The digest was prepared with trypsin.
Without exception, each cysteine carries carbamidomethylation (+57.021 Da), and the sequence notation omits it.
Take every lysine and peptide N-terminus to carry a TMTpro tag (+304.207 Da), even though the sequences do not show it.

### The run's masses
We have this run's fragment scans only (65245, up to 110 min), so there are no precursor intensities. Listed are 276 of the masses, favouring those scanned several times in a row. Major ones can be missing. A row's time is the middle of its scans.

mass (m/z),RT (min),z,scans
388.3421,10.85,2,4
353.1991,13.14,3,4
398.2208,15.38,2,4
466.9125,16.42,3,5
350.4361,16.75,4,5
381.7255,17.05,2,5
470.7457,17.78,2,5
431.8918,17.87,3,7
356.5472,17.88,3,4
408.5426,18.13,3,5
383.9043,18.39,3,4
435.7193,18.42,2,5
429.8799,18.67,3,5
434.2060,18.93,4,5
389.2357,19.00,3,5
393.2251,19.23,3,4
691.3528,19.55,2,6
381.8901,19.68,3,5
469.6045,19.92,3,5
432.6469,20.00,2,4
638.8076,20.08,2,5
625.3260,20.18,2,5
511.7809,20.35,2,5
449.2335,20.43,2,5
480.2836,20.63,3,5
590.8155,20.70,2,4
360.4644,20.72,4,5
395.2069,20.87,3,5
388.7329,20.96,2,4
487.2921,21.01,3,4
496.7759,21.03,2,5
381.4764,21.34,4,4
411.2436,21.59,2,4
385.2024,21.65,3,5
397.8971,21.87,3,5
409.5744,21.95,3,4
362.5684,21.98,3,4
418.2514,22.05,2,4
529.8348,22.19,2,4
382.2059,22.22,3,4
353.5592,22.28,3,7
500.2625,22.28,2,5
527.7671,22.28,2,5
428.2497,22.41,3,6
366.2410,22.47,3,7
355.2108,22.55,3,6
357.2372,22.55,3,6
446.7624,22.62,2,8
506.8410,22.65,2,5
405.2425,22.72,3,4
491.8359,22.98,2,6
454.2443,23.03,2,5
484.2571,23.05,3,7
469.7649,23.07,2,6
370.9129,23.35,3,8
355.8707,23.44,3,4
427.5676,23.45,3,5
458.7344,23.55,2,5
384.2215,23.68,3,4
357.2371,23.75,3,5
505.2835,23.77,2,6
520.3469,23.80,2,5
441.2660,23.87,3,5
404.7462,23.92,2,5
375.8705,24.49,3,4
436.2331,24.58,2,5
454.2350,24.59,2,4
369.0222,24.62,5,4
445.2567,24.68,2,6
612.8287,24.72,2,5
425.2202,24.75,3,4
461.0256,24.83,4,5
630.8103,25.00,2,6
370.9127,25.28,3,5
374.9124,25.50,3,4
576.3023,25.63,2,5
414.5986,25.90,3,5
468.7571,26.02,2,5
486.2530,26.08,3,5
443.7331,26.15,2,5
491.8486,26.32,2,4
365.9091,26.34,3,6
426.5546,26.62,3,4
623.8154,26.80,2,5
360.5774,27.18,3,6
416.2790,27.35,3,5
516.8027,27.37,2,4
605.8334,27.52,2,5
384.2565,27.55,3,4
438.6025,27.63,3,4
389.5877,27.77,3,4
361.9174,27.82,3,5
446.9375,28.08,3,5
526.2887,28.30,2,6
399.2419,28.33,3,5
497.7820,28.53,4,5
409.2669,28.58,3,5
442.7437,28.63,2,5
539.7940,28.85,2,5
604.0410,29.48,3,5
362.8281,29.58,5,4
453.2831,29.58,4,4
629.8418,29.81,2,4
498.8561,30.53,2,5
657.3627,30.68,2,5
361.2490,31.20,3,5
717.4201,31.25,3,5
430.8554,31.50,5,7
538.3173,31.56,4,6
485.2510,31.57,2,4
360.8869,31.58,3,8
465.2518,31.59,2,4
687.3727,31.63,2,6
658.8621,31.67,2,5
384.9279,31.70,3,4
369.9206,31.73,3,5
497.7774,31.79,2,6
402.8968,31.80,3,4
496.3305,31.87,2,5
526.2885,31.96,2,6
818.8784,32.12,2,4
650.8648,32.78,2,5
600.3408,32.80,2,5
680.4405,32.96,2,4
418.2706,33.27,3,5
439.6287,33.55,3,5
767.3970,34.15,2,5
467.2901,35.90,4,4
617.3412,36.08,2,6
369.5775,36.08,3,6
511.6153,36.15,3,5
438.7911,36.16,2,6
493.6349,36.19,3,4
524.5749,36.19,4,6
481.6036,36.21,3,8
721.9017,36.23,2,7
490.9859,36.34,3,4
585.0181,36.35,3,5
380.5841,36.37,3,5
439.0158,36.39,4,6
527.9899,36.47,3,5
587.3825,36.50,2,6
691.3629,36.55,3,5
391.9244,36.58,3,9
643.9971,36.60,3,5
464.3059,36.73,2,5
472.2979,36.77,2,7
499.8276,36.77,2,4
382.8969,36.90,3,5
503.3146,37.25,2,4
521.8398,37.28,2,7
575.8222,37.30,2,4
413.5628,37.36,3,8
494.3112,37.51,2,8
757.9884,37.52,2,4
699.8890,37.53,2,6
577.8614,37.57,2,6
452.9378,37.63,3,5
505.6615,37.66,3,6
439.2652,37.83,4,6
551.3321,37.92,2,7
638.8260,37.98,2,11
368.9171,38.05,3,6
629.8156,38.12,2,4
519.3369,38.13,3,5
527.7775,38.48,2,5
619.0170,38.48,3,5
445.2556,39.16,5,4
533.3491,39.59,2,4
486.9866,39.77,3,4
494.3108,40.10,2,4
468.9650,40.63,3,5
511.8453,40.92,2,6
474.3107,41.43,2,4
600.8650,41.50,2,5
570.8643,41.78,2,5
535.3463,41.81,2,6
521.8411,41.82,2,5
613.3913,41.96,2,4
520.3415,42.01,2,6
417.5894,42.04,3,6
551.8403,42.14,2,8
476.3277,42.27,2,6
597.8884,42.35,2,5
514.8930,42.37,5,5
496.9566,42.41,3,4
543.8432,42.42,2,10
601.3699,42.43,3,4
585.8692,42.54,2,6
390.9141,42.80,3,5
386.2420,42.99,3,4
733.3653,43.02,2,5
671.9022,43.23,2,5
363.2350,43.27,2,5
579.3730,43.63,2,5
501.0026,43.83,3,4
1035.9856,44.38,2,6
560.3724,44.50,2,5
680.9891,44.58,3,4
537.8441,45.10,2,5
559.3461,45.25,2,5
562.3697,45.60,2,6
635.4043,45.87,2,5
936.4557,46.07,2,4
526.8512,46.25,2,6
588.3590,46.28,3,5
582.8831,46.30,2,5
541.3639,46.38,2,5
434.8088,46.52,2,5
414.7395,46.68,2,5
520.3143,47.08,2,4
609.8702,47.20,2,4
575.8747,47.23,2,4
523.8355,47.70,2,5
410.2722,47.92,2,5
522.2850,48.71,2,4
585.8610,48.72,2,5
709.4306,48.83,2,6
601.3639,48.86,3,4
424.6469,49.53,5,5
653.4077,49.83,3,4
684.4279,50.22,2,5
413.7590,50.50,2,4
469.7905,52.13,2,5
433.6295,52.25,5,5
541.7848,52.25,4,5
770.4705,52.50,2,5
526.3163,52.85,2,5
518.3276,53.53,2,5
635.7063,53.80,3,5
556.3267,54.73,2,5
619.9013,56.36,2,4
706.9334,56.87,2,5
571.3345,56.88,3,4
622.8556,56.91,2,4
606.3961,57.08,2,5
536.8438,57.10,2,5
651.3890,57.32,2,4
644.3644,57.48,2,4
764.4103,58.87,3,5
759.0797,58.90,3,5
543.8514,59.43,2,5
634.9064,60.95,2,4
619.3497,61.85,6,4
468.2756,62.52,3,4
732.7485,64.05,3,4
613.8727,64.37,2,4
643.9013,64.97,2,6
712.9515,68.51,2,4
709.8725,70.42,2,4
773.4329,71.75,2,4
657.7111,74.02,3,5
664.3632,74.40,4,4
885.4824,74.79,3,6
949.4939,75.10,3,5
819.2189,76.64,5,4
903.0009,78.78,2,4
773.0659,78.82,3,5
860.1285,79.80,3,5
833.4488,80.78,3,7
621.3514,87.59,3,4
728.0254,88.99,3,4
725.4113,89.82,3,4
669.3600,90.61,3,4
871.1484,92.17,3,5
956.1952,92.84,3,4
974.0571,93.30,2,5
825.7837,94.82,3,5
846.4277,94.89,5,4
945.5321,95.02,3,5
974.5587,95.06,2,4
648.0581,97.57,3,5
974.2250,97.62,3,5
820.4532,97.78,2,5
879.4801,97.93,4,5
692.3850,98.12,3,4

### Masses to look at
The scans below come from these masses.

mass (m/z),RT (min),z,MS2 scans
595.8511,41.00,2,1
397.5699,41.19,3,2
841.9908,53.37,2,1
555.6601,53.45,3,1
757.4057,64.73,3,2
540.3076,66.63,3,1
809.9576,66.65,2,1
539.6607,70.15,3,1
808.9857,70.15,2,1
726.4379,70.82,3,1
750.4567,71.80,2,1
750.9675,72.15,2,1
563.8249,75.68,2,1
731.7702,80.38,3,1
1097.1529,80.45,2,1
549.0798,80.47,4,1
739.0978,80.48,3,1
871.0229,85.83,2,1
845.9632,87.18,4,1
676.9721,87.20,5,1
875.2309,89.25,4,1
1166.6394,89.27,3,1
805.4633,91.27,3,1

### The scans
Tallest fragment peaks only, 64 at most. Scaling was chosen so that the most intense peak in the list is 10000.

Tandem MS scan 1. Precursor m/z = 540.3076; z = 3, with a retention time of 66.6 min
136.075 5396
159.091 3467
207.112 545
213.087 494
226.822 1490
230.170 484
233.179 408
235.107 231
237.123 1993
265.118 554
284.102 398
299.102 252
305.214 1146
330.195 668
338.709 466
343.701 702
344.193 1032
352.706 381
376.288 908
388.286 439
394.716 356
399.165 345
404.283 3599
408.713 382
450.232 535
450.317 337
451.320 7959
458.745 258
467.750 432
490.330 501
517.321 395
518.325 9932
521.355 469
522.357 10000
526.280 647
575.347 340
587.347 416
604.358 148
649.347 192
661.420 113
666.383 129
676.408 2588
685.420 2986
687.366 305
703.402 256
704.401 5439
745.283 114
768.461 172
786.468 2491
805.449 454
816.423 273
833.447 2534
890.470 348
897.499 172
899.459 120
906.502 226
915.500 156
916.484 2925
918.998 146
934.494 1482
Fragment annotation:
* 522.357 = y2
* 518.325 = b2
* 451.320 = y1
* 704.401 = b3
* 136.075 = immonium Y
* 404.283 = b1
* 159.091 = immonium W
* 685.420 = y3
* 916.484 = b5-H2O
* 676.408 = a3
* 833.447 = b4
* 786.468 = y4
* 237.123 = internal-TY-CO
* 934.494 = b5
* 305.214 = intact tag
* 376.288 = a1
* 265.118 = internal-TY
* 207.112 = internal-YA-CO
* 490.330 = a2
* 805.449 = a4
* 816.423 = b4-NH3
* 235.107 = internal-YA
* 906.502 = a5
* 897.499 = y5-H2O
* 768.461 = y4-H2O
Assignment: VNWETYAK
Reliability: confident, 99%

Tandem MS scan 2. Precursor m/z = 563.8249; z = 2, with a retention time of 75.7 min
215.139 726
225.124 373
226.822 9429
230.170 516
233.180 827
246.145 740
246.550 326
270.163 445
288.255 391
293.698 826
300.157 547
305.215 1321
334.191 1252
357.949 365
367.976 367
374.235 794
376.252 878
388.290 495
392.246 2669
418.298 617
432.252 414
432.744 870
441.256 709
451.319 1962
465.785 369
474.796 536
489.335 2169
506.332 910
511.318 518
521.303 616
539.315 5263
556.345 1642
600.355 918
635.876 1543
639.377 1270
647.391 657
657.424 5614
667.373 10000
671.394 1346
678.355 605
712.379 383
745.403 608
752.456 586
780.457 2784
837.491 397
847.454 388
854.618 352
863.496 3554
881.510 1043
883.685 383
Fragment annotation:
* 667.373 = b3
* 539.315 = b2
* 863.496 = b5-H2O
* 780.457 = b4
* 392.246 = b1
* 305.215 = intact tag
* 639.377 = a3
* 881.510 = b5
* 246.145 = y2
* 521.303 = b2-H2O
* 511.318 = a2
Assignment: SFQLTLN
Reliability: possible, 60%

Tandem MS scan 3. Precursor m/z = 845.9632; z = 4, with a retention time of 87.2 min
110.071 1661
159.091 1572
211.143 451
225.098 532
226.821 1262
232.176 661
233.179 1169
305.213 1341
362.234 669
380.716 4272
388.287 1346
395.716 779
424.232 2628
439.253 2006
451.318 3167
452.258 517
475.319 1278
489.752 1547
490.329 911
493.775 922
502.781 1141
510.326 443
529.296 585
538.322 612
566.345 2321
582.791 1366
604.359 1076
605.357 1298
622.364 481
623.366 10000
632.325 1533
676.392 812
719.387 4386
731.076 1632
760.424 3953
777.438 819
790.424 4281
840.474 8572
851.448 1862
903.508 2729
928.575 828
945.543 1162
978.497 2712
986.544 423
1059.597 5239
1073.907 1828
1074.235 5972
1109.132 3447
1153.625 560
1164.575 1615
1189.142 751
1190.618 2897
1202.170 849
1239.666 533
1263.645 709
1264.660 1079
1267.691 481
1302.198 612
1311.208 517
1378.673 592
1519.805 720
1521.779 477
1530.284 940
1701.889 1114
Fragment annotation:
* 623.366 = y3
* 840.474 = b11++
* 1059.597 = b15++
* 719.387 = b4
* 790.424 = b5
* 380.716 = y4++
* 760.424 = y4
* 1109.132 = b16++
* 451.318 = y1
* 1190.618 = b9
* 903.508 = b6
* 978.497 = y6
* 424.232 = y5++
* 566.345 = y2
* 439.253 = internal-PLLD
* 851.448 = y12++
* 110.071 = immonium H
* 731.076 = y14+++
* 1164.575 = y7
* 159.091 = immonium W
* 489.752 = y6++
* 632.325 = y8++
* 582.791 = y7++
* 305.213 = intact tag
* 605.357 = y3-H2O
* 475.319 = b2
* 945.543 = b13++
* 1701.889 = y12
* 604.359 = b3
* 490.329 = internal-GK
* 1202.170 = b17++
* 676.392 = internal-ADGK
* 1189.142 = y16++
* 1263.645 = y8
* 362.234 = b1
* 538.322 = internal-PLLDV
* 1302.198 = b19-H2O++
* 1378.673 = y9
* 1153.625 = y15++
* 1239.666 = y17++
* 225.098 = internal-SH
* 1311.208 = b19++
* 1267.691 = b18++
* 211.143 = internal-PL
* 986.544 = b7-H2O
Assignment: GIEDALTADGKPLLDVWMSHGDK
Reliability: confident, 99%

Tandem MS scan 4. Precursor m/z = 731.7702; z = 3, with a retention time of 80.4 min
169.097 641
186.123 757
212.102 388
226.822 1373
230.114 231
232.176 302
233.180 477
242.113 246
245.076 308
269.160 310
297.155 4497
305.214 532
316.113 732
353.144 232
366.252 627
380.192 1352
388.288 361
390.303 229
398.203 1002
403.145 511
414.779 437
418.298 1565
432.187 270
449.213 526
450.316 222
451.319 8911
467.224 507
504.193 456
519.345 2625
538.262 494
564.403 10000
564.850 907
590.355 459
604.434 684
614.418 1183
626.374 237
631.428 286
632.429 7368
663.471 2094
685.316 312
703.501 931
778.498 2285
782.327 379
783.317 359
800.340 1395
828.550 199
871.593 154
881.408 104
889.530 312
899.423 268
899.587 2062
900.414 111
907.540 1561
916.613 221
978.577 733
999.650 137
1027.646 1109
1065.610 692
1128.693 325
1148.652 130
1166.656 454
Fragment annotation:
* 564.403 = y2
* 451.319 = y1
* 632.429 = b3
* 297.155 = internal-PAQ
* 519.345 = b2
* 778.498 = y4
* 663.471 = y3
* 899.587 = b6
* 418.298 = b1
* 907.540 = y5
* 614.418 = b3-H2O
* 1027.646 = b7
* 398.203 = internal-PAQT
* 978.577 = y6
* 316.113 = internal-AED
* 1065.610 = y7
* 604.434 = a3
* 169.097 = internal-PA
* 305.214 = intact tag
* 403.145 = internal-SAED
* 1166.656 = y8
* 212.102 = internal-QT-H2O
* 1128.693 = b8
* 889.530 = y5-H2O
* 245.076 = internal-ED
* 230.114 = internal-QT
* 390.303 = a1
* 828.550 = b5
* 871.593 = a6
* 999.650 = a7
* 1148.652 = y8-H2O
Assignment: LTIVPAQTSAEDVLK
Reliability: confident, 99%

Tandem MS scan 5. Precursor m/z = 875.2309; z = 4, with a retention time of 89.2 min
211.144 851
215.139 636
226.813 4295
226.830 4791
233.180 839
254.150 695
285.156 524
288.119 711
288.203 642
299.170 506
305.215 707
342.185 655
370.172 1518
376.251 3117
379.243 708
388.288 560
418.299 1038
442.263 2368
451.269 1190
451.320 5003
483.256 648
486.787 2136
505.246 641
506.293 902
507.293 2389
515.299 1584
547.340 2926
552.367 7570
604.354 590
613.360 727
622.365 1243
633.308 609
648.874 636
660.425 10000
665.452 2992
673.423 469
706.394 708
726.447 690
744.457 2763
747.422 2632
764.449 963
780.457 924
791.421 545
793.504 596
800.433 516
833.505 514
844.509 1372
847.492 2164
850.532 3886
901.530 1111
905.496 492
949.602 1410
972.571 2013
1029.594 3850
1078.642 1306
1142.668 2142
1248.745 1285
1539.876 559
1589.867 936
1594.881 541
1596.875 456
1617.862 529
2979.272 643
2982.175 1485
Fragment annotation:
* 660.425 = b3
* 552.367 = y2
* 451.320 = y1
* 850.532 = y5
* 1029.594 = b8
* 665.452 = y3
* 547.340 = b2
* 1142.668 = b9
* 972.571 = b7
* 370.172 = internal-PSGAG
* 949.602 = y6
* 844.509 = b5
* 1078.642 = y7
* 1248.745 = y9
* 901.530 = b6
* 418.299 = b1
* 1589.867 = a14
* 211.144 = internal-LP
* 288.119 = internal-TAD
* 305.215 = intact tag
* 342.185 = internal-PLM
* 483.256 = internal-PSGAGL
* 505.246 = internal-PLMY
* 215.139 = internal-LT
* 633.308 = internal-PLMYQ
* 793.504 = y4
* 1539.876 = y11
* 1617.862 = b14
* 285.156 = internal-VGQ
* 833.505 = y5-NH3
* 299.170 = internal-QGL
Assignment: LELPSGAGLTADSTPLMYQGLEVGQLTK
Reliability: confident, 99%

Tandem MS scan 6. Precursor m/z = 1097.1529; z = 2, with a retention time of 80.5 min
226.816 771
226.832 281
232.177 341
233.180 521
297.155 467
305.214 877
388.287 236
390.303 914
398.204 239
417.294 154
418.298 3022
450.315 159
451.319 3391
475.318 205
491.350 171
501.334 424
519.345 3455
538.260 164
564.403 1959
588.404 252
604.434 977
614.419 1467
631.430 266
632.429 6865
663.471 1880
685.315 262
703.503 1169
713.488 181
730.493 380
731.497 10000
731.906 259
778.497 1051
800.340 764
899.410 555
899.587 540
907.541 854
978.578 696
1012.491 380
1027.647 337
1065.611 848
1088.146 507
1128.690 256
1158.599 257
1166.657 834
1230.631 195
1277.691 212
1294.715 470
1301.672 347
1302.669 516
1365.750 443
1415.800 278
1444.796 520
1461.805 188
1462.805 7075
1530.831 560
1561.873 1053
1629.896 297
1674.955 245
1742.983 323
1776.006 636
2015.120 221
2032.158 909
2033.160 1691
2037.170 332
Same neutral mass as scan 4, at another charge and at about the same time. Recurring here: scan 4's y1, y2, y3, y4, y5, y6, y7 and y8.
Fragment annotation:
* 731.497 = b4
* 1462.805 = y11
* 632.429 = b3
* 519.345 = b2
* 451.319 = y1
* 418.298 = b1
* 564.403 = y2
* 663.471 = y3
* 614.419 = b3-H2O
* 703.503 = a4
* 1561.873 = y12
* 778.497 = y4
* 604.434 = a3
* 390.303 = a1
* 305.214 = intact tag
* 907.541 = y5
* 1065.611 = y7
* 1166.657 = y8
* 978.578 = y6
* 1776.006 = y14
* 1530.831 = b12
* 899.587 = b6
* 1444.796 = y11-H2O
* 1088.146 = p-H2O++
* 1294.715 = y9
* 297.155 = internal-PAQ
* 1365.750 = y10
* 501.334 = b2-H2O
* 1027.647 = b7
* 1742.983 = b14
* 1629.896 = b13
* 1415.800 = b11
* 731.906 = y11++
* 1128.690 = b8
* 1674.955 = y13
* 398.204 = internal-PAQT
* 1277.691 = y9-NH3
* 713.488 = b4-H2O
* 491.350 = a2
Assignment: LTIVPAQTSAEDVLK
Reliability: confident, 99%

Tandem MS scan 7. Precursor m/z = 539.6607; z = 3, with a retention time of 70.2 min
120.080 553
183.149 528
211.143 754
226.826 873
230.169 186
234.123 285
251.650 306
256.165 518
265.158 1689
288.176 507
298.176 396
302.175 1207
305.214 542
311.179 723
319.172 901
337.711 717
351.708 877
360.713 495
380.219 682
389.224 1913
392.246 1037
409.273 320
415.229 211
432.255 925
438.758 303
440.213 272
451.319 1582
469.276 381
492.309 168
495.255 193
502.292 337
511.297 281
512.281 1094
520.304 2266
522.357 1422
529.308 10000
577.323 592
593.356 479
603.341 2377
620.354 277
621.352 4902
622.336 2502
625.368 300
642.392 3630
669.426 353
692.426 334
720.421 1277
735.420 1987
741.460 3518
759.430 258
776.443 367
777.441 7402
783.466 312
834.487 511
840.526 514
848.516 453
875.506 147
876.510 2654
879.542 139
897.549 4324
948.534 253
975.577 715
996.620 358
Fragment annotation:
* 529.308 = y5
* 777.441 = b5
* 621.352 = b3
* 897.549 = y9
* 642.392 = y6
* 741.460 = y7
* 876.510 = b6
* 603.341 = b3-H2O
* 520.304 = b2
* 265.158 = y5++
* 720.421 = b4
* 512.281 = y5-NH3
* 392.246 = b1
* 432.255 = y4
* 319.172 = y3
* 211.143 = internal-LP
* 975.577 = b7
* 305.214 = intact tag
* 183.149 = internal-LP-CO
* 256.165 = internal-VGV
* 840.526 = y8
* 593.356 = a3
* 848.516 = a6
* 298.176 = internal-PLS
* 996.620 = y10
* 502.292 = b2-H2O
* 692.426 = a4
* 625.368 = y6-NH3
* 511.297 = y5-H2O
* 759.430 = b5-H2O
* 415.229 = y4-NH3
* 492.309 = a2
* 879.542 = y9-H2O
Assignment: SQTVGVVLPLSGR
Reliability: confident, 99%

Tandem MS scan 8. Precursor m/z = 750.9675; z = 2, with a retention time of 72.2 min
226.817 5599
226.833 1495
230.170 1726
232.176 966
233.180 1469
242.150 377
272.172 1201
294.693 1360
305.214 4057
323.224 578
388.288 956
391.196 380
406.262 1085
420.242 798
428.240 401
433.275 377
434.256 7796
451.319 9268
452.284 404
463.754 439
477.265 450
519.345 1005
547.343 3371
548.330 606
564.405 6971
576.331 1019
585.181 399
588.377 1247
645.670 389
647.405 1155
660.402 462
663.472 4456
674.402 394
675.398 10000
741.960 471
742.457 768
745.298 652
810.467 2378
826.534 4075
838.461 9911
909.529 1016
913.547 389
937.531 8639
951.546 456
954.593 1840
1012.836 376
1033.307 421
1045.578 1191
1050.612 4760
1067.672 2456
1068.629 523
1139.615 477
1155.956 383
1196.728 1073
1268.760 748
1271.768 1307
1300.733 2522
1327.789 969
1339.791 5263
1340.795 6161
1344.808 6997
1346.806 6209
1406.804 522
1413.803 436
Fragment annotation:
* 675.398 = b3
* 838.461 = b4
* 451.319 = y1
* 937.531 = b5
* 434.256 = b1
* 564.405 = y2
* 1050.612 = b6
* 663.472 = y3
* 826.534 = y4
* 305.214 = intact tag
* 547.343 = b2
* 1067.672 = y6
* 810.467 = a4
* 954.593 = y5
* 647.405 = a3
* 406.262 = a1
* 909.529 = a5
* 519.345 = a2
* 742.457 = p-NH3++
* 741.960 = p-H2O++
* 391.196 = internal-QYV
* 242.150 = internal-LQ
Assignment: ELQYVLK
Reliability: confident, 99%

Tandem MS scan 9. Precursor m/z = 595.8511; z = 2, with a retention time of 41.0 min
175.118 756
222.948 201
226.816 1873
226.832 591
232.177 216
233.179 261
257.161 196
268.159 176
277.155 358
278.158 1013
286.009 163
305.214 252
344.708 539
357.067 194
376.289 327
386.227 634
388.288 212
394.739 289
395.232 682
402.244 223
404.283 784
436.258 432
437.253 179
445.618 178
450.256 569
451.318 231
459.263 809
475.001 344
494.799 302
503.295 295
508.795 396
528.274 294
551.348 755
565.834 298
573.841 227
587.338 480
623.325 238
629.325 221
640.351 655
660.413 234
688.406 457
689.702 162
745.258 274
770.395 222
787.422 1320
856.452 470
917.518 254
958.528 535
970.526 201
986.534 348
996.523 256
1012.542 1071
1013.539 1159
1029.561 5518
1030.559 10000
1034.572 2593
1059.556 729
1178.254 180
Fragment annotation:
* 787.422 = y6
* 459.263 = b5++
* 404.283 = b1
* 175.118 = y1
* 551.348 = b2
* 395.232 = b4++
* 640.351 = y5
* 386.227 = b4-H2O++
* 450.256 = b5-H2O++
* 587.338 = p-NH3++
* 688.406 = b3
* 508.795 = b6++
* 376.289 = a1
* 503.295 = y4
* 917.518 = b5
* 305.214 = intact tag
* 623.325 = y5-NH3
* 660.413 = a3
* 402.244 = y3
* 770.395 = y6-NH3
* 257.161 = y2-NH3
Assignment: VFHTQVR
Reliability: confident, 99%

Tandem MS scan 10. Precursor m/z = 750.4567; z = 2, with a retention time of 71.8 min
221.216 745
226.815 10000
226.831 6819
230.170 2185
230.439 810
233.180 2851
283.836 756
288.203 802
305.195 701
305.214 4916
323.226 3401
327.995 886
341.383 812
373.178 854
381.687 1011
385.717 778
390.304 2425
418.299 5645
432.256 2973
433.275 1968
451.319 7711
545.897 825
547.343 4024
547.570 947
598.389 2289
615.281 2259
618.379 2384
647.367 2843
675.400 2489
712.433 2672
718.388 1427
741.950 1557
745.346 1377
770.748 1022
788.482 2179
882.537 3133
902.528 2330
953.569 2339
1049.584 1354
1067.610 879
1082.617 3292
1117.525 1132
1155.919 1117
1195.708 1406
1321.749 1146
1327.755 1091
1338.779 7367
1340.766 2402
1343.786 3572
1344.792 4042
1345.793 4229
Fragment annotation:
* 451.319 = y1
* 418.299 = b1
* 305.214 = intact tag
* 547.343 = b2
* 1082.617 = y7
* 882.537 = y5
* 712.433 = y3
* 675.400 = b4
* 390.304 = a1
* 618.379 = b3
* 953.569 = y6
* 902.528 = b6
* 598.389 = y2
* 788.482 = b5
* 741.950 = p-NH3++
Assignment: IEAGLNFK
Reliability: confident, 99%

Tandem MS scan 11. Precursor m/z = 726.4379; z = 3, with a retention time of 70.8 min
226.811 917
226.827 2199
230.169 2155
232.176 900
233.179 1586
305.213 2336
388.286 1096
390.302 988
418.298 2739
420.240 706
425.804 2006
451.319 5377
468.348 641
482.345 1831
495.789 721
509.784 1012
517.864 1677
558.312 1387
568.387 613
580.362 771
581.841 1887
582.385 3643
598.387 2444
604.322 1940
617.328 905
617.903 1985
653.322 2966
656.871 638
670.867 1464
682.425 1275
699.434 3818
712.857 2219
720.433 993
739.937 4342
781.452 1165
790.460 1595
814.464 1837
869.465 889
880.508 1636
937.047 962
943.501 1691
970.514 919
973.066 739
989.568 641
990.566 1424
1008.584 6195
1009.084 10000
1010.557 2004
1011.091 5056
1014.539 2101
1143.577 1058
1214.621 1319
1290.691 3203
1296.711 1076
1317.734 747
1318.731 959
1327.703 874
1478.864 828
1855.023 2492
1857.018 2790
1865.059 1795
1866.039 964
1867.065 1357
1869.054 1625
Fragment annotation:
* 451.319 = y1
* 739.937 = b8++
* 699.434 = y3
* 582.385 = b5++
* 418.298 = b1
* 598.387 = y2
* 305.213 = intact tag
* 1014.539 = y6
* 425.804 = b2++
* 617.903 = b6++
* 814.464 = y4
* 482.345 = b3++
* 943.501 = y5
* 517.864 = b4++
* 880.508 = y10++
* 790.460 = b9++
* 1214.621 = y8
* 682.425 = b7++
* 781.452 = b9-H2O++
* 1143.577 = y7
* 720.433 = p-H2O+++
* 390.302 = a1
* 1327.703 = y9
* 1478.864 = b8
Assignment: IKLAEAEDTFK
Reliability: confident, 99%

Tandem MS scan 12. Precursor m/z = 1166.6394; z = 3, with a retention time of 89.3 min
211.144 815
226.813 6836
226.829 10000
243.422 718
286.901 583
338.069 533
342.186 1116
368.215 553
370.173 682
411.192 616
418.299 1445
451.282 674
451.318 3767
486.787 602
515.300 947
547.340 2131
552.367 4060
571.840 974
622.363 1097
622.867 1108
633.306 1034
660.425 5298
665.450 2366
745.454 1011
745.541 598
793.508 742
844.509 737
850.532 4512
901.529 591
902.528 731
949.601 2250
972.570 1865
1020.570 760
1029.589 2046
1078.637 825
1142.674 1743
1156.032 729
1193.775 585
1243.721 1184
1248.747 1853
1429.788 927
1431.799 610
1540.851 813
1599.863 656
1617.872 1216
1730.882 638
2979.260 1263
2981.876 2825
The same neutral mass as scan 5, in a different charge state and at about the same time. Recurring here: scan 5's y1, y2, y3, y4, y5, y6, y7 and y9.
Fragment annotation:
* 660.425 = b3
* 850.532 = y5
* 552.367 = y2
* 451.318 = y1
* 665.450 = y3
* 949.601 = y6
* 547.340 = b2
* 1029.589 = b8
* 972.570 = b7
* 1248.747 = y9
* 1142.674 = b9
* 418.299 = b1
* 1617.872 = b14
* 1243.721 = b10
* 342.186 = internal-PLM
* 633.306 = internal-PLMYQ
* 1429.788 = b12
* 1078.637 = y7
* 211.144 = internal-LP
* 793.508 = y4
* 844.509 = b5
* 370.173 = internal-PSGAG
* 1599.863 = b14-H2O
* 901.529 = b6
Assignment: LELPSGAGLTADSTPLMYQGLEVGQLTK
Reliability: confident, 99%

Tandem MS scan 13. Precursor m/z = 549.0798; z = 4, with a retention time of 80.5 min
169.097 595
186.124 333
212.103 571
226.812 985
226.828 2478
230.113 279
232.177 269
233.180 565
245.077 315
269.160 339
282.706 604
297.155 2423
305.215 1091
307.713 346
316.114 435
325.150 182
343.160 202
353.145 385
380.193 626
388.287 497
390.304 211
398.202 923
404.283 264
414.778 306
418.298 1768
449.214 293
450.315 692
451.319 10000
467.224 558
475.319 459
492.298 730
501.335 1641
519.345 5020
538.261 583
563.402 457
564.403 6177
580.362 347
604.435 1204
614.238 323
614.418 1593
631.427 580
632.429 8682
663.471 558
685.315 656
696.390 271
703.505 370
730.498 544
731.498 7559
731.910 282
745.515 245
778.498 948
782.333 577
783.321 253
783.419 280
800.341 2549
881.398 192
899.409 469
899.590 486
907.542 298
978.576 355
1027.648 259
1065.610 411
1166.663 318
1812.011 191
The same neutral mass as scan 6, in a different charge state and at about the same time. The peaks in common include that scan's y2, y3, y4, y5, y6, y7, y8 and y11++.
Fragment annotation:
* 451.319 = y1
* 632.429 = b3
* 731.498 = b4
* 564.403 = y2
* 519.345 = b2
* 297.155 = internal-PAQ
* 418.298 = b1
* 501.335 = b2-H2O
* 614.418 = b3-H2O
* 604.435 = a3
* 305.215 = intact tag
* 778.498 = y4
* 398.202 = internal-PAQT
* 282.706 = y2++
* 169.097 = internal-PA
* 212.103 = internal-QT-H2O
* 663.471 = y3
* 899.590 = b6
* 316.114 = internal-AED
* 1065.610 = y7
* 703.505 = a4
* 978.576 = y6
* 1166.663 = y8
* 245.077 = internal-ED
* 907.542 = y5
* 731.910 = y11++
* 230.113 = internal-QT
* 1027.648 = b7
* 390.304 = a1
Assignment: LTIVPAQTSAEDVLK
Reliability: confident, 99%

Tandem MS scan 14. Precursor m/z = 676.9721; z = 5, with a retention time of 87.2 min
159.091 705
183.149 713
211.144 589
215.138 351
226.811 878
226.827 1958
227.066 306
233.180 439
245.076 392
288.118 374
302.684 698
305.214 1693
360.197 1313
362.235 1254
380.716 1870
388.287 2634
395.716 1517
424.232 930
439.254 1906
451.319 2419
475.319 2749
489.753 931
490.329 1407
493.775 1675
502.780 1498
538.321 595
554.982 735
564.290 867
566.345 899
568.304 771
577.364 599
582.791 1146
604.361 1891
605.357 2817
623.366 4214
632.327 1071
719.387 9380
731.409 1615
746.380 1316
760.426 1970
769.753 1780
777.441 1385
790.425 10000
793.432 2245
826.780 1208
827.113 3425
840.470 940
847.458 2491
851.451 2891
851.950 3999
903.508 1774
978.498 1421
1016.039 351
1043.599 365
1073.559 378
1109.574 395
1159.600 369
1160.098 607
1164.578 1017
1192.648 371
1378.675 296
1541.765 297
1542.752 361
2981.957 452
The same neutral mass as scan 3, in a different charge state and at about the same time. The peaks in common include that scan's y5++, y6, y6++, y7, y7++, y8++, y9 and y12++.
Fragment annotation:
* 790.425 = b5
* 719.387 = b4
* 623.366 = y3
* 851.950 = y12++ iso1
* 827.113 = y17+++ iso1
* 851.451 = y12++
* 605.357 = y3-H2O
* 475.319 = b2
* 847.458 = y5
* 451.319 = y1
* 760.426 = y4
* 439.254 = internal-PLLD
* 604.361 = b3
* 380.716 = y4++
* 903.508 = b6
* 305.214 = intact tag
* 978.498 = y6
* 490.329 = internal-GK
* 746.380 = y10++
* 362.235 = b1
* 826.780 = y17+++
* 582.791 = y7++
* 632.327 = y8++
* 1164.578 = y7
* 840.470 = b11++
* 489.753 = y6++
* 424.232 = y5++
* 566.345 = y2
* 183.149 = internal-PL-CO
* 159.091 = immonium W
* 538.321 = internal-PLLDV
* 211.144 = internal-PL
* 245.076 = internal-ED
* 288.118 = internal-TAD
* 215.138 = internal-LT
* 227.066 = internal-ED-H2O
* 1378.675 = y9
Assignment: GIEDALTADGKPLLDVWMSHGDK
Reliability: confident, 99%

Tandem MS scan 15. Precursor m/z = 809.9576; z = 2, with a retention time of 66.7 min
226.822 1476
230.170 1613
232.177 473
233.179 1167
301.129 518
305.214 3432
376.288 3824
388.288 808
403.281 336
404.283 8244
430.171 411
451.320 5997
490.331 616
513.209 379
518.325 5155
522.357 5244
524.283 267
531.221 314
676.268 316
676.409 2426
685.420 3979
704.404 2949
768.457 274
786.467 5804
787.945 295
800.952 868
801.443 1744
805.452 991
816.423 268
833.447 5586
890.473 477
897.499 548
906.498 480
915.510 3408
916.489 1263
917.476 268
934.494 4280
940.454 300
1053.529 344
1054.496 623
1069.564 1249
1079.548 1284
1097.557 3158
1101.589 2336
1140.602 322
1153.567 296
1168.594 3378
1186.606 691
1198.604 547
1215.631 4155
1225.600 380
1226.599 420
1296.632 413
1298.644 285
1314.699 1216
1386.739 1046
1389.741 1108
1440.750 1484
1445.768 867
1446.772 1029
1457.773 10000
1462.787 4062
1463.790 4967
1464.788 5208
Same neutral mass as scan 1, in a different charge state and at about the same time. The peaks in common include scan 1's b2, b3, b4, b5, y1, y2, y3 and y4.
Fragment annotation:
* 404.283 = b1
* 451.320 = y1
* 786.467 = y4
* 833.447 = b4
* 522.357 = y2
* 518.325 = b2
* 934.494 = b5
* 1215.631 = y7
* 685.420 = y3
* 376.288 = a1
* 305.214 = intact tag
* 915.510 = y5
* 1168.594 = b7
* 1097.557 = b6
* 704.404 = b3
* 676.409 = a3
* 1101.589 = y6
* 801.443 = p-NH3++
* 1079.548 = b6-H2O
* 916.489 = b5-H2O
* 1069.564 = a6
* 805.452 = a4
* 800.952 = p-H2O++
* 490.331 = a2
* 897.499 = y5-H2O
* 1198.604 = y7-NH3
* 301.129 = internal-NW
* 906.498 = a5
* 430.171 = internal-NWE
* 1140.602 = a7
* 531.221 = internal-NWET
* 768.457 = y4-H2O
* 917.476 = b5-NH3
* 816.423 = b4-NH3
Assignment: VNWETYAK
Reliability: confident, 99%

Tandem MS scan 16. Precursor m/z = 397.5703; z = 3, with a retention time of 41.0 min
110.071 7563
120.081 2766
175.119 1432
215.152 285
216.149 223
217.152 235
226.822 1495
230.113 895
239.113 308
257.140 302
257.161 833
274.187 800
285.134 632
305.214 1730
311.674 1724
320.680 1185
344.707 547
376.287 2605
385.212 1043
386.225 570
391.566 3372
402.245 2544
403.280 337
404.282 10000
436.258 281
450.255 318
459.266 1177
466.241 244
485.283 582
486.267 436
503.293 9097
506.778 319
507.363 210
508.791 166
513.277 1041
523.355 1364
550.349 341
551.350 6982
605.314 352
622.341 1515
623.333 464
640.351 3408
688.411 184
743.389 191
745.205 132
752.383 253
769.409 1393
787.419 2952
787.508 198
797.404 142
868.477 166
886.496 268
Same neutral mass as scan 9, at another charge and at about the same time. Shared peaks include scan 9's b3, b5++, b6++, y1, y3, y4, y5 and y6.
Fragment annotation:
* 404.282 = b1
* 503.293 = y4
* 110.071 = immonium H
* 551.350 = b2
* 640.351 = y5
* 391.566 = p-H2O+++
* 787.419 = y6
* 120.081 = immonium F
* 376.287 = a1
* 402.245 = y3
* 305.214 = intact tag
* 311.674 = y5-H2O++
* 622.341 = y5-H2O
* 175.119 = y1
* 769.409 = y6-H2O
* 523.355 = a2
* 320.680 = y5++
* 459.266 = b5++
* 230.113 = internal-TQ
* 257.161 = y2-NH3
* 274.187 = y2
* 285.134 = internal-FH
* 485.283 = y4-H2O
* 386.225 = b4-H2O++
* 344.707 = b3++
* 486.267 = y4-NH3
* 450.255 = b5-H2O++
* 239.113 = internal-HT
* 257.140 = internal-FH-CO
* 466.241 = internal-HTQV
* 688.411 = b3
* 508.791 = b6++
Assignment: VFHTQVR
Reliability: confident, 99%

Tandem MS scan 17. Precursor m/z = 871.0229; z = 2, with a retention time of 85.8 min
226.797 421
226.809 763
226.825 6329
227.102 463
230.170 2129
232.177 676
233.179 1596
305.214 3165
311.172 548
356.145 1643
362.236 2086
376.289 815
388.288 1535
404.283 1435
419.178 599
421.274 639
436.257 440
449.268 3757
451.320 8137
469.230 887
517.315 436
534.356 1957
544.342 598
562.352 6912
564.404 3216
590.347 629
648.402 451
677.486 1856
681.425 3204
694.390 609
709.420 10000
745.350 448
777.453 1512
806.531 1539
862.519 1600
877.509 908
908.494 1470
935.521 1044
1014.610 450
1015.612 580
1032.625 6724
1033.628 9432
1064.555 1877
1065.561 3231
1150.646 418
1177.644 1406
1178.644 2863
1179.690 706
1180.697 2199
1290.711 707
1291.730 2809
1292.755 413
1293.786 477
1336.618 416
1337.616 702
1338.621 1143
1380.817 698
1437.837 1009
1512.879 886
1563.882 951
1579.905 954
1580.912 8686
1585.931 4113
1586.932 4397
Fragment annotation:
* 709.420 = b4
* 451.320 = y1
* 562.352 = b3
* 1032.625 = y6
* 449.268 = b2
* 564.404 = y2
* 681.425 = a4
* 305.214 = intact tag
* 362.236 = b1
* 534.356 = a3
* 1064.555 = b7
* 677.486 = y3
* 356.145 = internal-PEE
* 806.531 = y4
* 1177.644 = b8
* 935.521 = b6
* 469.230 = internal-PEEL
* 1179.690 = y7
* 421.274 = a2
* 590.347 = y7++
* 544.342 = b3-H2O
* 227.102 = internal-PE
* 1014.610 = y6-H2O
Assignment: GSLFPEELLK
Reliability: confident, 99%

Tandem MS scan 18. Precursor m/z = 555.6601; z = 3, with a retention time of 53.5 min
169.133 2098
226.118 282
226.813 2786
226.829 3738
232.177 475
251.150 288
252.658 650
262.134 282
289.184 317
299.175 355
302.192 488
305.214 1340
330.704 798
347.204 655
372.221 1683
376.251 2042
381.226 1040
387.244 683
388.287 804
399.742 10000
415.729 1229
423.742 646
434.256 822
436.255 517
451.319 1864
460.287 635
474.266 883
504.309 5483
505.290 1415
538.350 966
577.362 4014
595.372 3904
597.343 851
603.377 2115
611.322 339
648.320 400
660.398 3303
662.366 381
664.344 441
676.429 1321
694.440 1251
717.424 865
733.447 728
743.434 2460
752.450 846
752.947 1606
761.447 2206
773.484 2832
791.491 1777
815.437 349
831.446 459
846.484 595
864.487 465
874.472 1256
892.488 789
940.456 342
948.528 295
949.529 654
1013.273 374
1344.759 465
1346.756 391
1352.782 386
Fragment annotation: nothing assigned
Assignment: no confident match

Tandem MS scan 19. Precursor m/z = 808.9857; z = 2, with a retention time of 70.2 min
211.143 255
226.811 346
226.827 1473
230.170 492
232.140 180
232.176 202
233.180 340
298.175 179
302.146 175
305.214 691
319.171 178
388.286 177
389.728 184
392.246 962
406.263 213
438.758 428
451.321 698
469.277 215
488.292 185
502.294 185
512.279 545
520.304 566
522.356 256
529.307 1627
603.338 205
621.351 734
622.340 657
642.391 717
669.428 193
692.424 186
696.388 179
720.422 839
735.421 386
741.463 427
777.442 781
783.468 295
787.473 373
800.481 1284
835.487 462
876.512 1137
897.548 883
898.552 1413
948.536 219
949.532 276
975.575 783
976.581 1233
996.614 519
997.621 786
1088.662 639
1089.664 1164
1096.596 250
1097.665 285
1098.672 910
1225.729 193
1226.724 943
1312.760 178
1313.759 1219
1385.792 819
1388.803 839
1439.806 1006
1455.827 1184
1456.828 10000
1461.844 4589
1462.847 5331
Same neutral mass as scan 7, in a different charge state and at about the same time. Recurring here: scan 7's b6, b7, y3, y5, y6, y7, y9 and y10.
Fragment annotation:
* 529.307 = y5
* 876.512 = b6
* 392.246 = b1
* 897.548 = y9
* 720.422 = b4
* 975.575 = b7
* 777.442 = b5
* 621.351 = b3
* 642.391 = y6
* 305.214 = intact tag
* 1088.662 = b8
* 520.304 = b2
* 512.279 = y5-NH3
* 996.614 = y10
* 741.463 = y7
* 1097.665 = y11
* 603.338 = b3-H2O
* 1225.729 = y12
* 692.424 = a4
* 502.294 = b2-H2O
* 232.140 = y2
* 298.175 = internal-PLS
* 319.171 = y3
* 302.146 = y3-NH3
Assignment: SQTVGVVLPLSGR
Reliability: confident, 99%

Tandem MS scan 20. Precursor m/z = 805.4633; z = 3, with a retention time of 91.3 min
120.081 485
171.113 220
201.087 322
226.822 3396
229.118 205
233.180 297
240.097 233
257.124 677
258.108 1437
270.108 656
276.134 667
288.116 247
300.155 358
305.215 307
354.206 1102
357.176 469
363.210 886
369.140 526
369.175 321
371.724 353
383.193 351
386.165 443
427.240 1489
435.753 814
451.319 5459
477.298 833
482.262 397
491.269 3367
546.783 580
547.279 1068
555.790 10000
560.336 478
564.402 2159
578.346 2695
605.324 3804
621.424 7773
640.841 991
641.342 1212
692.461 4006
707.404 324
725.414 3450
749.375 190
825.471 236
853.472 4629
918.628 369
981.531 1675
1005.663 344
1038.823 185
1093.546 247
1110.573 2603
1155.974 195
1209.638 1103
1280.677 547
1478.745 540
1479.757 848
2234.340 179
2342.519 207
Fragment annotation:
* 621.424 = y3
* 451.319 = y1
* 853.472 = b5
* 692.461 = y4
* 725.414 = b4
* 578.346 = b3
* 1110.573 = b7
* 564.402 = y2
* 981.531 = b6
* 258.108 = internal-QE
* 1209.638 = b8
* 1479.757 = b11-H2O iso1
* 477.298 = b2
* 257.124 = internal-QQ
* 276.134 = internal-FQ
* 270.108 = internal-AES-H2O
* 1280.677 = b9
* 1478.745 = b11-H2O
* 120.081 = immonium F
* 560.336 = b3-H2O
* 357.176 = internal-QEV
* 386.165 = internal-QQE
* 918.628 = y6
* 300.155 = internal-EVA
* 1005.663 = y7
* 707.404 = b4-H2O
* 201.087 = internal-AE
* 305.215 = intact tag
* 1093.546 = b7-NH3
* 288.116 = internal-AES
* 240.097 = internal-QE-H2O
* 171.113 = internal-VA
* 229.118 = internal-EV
Assignment: TATFQQEVAESILAGIK
Reliability: confident, 99%

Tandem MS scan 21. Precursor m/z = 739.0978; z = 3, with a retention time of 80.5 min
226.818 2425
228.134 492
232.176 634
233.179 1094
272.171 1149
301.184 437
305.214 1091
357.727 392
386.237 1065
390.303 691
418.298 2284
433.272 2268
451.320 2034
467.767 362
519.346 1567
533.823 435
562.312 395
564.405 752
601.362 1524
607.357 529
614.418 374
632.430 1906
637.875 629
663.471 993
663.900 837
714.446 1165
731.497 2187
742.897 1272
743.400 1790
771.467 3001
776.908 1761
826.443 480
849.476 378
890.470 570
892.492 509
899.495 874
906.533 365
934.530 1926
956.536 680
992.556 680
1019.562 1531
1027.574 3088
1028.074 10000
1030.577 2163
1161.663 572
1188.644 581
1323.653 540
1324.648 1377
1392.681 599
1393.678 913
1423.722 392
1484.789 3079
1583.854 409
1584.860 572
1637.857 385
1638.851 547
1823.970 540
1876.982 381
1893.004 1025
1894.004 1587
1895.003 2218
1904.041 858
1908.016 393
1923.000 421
Relative to scan 6, the neutral mass is about 21.98 Da heavier. Recurring here: scan 6's b1, b2, b3, b4, y1, y2 and y3. Moved by the same mass, divided by the ion's charge: that scan's y8 to 1188.644, y11 to 1484.789, y11++ to 742.897, y12 to 1583.854.
Fragment annotation:
* 1484.789 = y11
* 418.298 = b1
* 731.497 = b4
* 451.320 = y1
* 632.430 = b3
* 743.400 = y11++ iso1
* 519.346 = b2
* 742.897 = y11++
* 305.214 = intact tag
* 663.471 = y3
* 899.495 = y14++
* 564.405 = y2
* 390.303 = a1
* 1188.644 = y8
* 1584.860 = y12 iso1
* 1583.854 = y12
* 614.418 = b3-H2O
Assignment: LTIVPAQTSAEDVLK and a sodium ion in place of a proton (+21.982 Da), position not fixed by the fragments
Reliability: probable, 90%

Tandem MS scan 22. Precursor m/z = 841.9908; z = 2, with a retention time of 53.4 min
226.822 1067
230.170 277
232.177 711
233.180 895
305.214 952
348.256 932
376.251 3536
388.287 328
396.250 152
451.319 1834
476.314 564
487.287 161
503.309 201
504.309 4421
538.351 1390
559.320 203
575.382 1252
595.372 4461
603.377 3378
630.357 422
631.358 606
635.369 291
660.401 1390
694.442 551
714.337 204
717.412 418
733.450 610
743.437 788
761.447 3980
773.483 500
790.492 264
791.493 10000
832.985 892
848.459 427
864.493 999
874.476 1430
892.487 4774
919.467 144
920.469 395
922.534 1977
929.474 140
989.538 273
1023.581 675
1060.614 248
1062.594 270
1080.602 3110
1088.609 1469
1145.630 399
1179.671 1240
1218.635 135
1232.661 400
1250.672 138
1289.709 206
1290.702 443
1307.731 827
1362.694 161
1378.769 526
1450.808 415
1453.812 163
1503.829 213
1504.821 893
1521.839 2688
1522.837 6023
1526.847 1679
Fragment annotation:
* 791.493 = y5
* 892.487 = b6
* 595.372 = y3
* 504.309 = b2
* 761.447 = b5
* 376.251 = b1
* 603.377 = b3
* 1080.602 = y8
* 922.534 = y6
* 451.319 = y1
* 1088.609 = b8
* 874.476 = b6-H2O
* 538.351 = y2
* 660.401 = b4
* 575.382 = a3
* 1179.671 = y9
* 864.493 = a6
* 305.214 = intact tag
* 348.256 = a1
* 832.985 = p-H2O++
* 1307.731 = y10
* 743.437 = b5-H2O
* 1023.581 = y7
* 733.450 = a5
* 476.314 = a2
* 694.442 = y4
* 773.483 = y5-H2O
* 1290.702 = y10-NH3
* 1232.661 = b10
* 1145.630 = b9
* 989.538 = b7
* 1062.594 = y8-H2O
* 1060.614 = a8
* 1289.709 = y10-H2O
* 487.287 = b2-NH3
* 396.250 = y5++
Assignment: AQVGTMPVGSK
Reliability: confident, 99%

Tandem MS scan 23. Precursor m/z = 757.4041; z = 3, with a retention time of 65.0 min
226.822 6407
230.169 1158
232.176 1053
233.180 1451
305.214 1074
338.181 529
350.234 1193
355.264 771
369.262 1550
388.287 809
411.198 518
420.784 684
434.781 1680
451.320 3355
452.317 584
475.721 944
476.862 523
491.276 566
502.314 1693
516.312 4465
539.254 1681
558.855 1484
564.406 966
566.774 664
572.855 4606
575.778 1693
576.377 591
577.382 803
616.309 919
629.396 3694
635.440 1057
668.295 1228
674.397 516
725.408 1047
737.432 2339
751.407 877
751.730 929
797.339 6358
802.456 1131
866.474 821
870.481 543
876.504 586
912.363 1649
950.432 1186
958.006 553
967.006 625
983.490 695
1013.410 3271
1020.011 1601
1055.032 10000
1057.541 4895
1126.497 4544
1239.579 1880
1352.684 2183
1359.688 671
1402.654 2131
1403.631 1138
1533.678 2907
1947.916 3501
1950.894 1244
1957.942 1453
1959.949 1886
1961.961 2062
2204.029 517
Fragment annotation:
* 797.339 = y6
* 572.855 = b4++
* 1126.497 = y9
* 516.312 = b3++
* 629.396 = b5++
* 1013.410 = y8
* 1533.678 = y12
* 737.432 = b7++
* 1402.654 = y11
* 1239.579 = y10
* 539.254 = y4
* 434.781 = b2++
* 912.363 = y7
* 369.262 = b1++
* 668.295 = y5
* 305.214 = intact tag
* 751.730 = p-NH3+++
* 866.474 = b9++
* 967.006 = b11++
* 958.006 = b11-H2O++
* 338.181 = y2
Assignment: KMYILTDEENSYR
Reliability: confident, 99%

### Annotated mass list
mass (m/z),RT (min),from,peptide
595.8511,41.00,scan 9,VFHTQVR
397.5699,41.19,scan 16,VFHTQVR
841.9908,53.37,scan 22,AQVGTMPVGSK
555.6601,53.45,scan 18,unassigned
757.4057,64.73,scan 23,KMYILTDEENSYR
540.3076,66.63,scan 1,VNWETYAK
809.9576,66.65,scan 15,VNWETYAK
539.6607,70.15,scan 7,SQTVGVVLPLSGR
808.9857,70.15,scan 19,SQTVGVVLPLSGR
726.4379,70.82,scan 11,IKLAEAEDTFK
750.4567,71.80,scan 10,IEAGLNFK
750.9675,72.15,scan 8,ELQYVLK
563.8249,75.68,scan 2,SFQLTLN (uncertain)
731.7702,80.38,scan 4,LTIVPAQTSAEDVLK
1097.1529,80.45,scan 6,LTIVPAQTSAEDVLK
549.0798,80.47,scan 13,LTIVPAQTSAEDVLK
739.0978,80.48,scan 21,"LTIVPAQTSAEDVLK and a sodium ion in place of a proton (+21.982 Da), position not fixed by the fragments"
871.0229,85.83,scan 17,GSLFPEELLK
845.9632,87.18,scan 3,GIEDALTADGKPLLDVWMSHGDK
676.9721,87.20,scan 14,GIEDALTADGKPLLDVWMSHGDK
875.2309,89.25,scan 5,LELPSGAGLTADSTPLMYQGLEVGQLTK
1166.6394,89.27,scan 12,LELPSGAGLTADSTPLMYQGLEVGQLTK
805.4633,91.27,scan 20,TATFQQEVAESILAGIK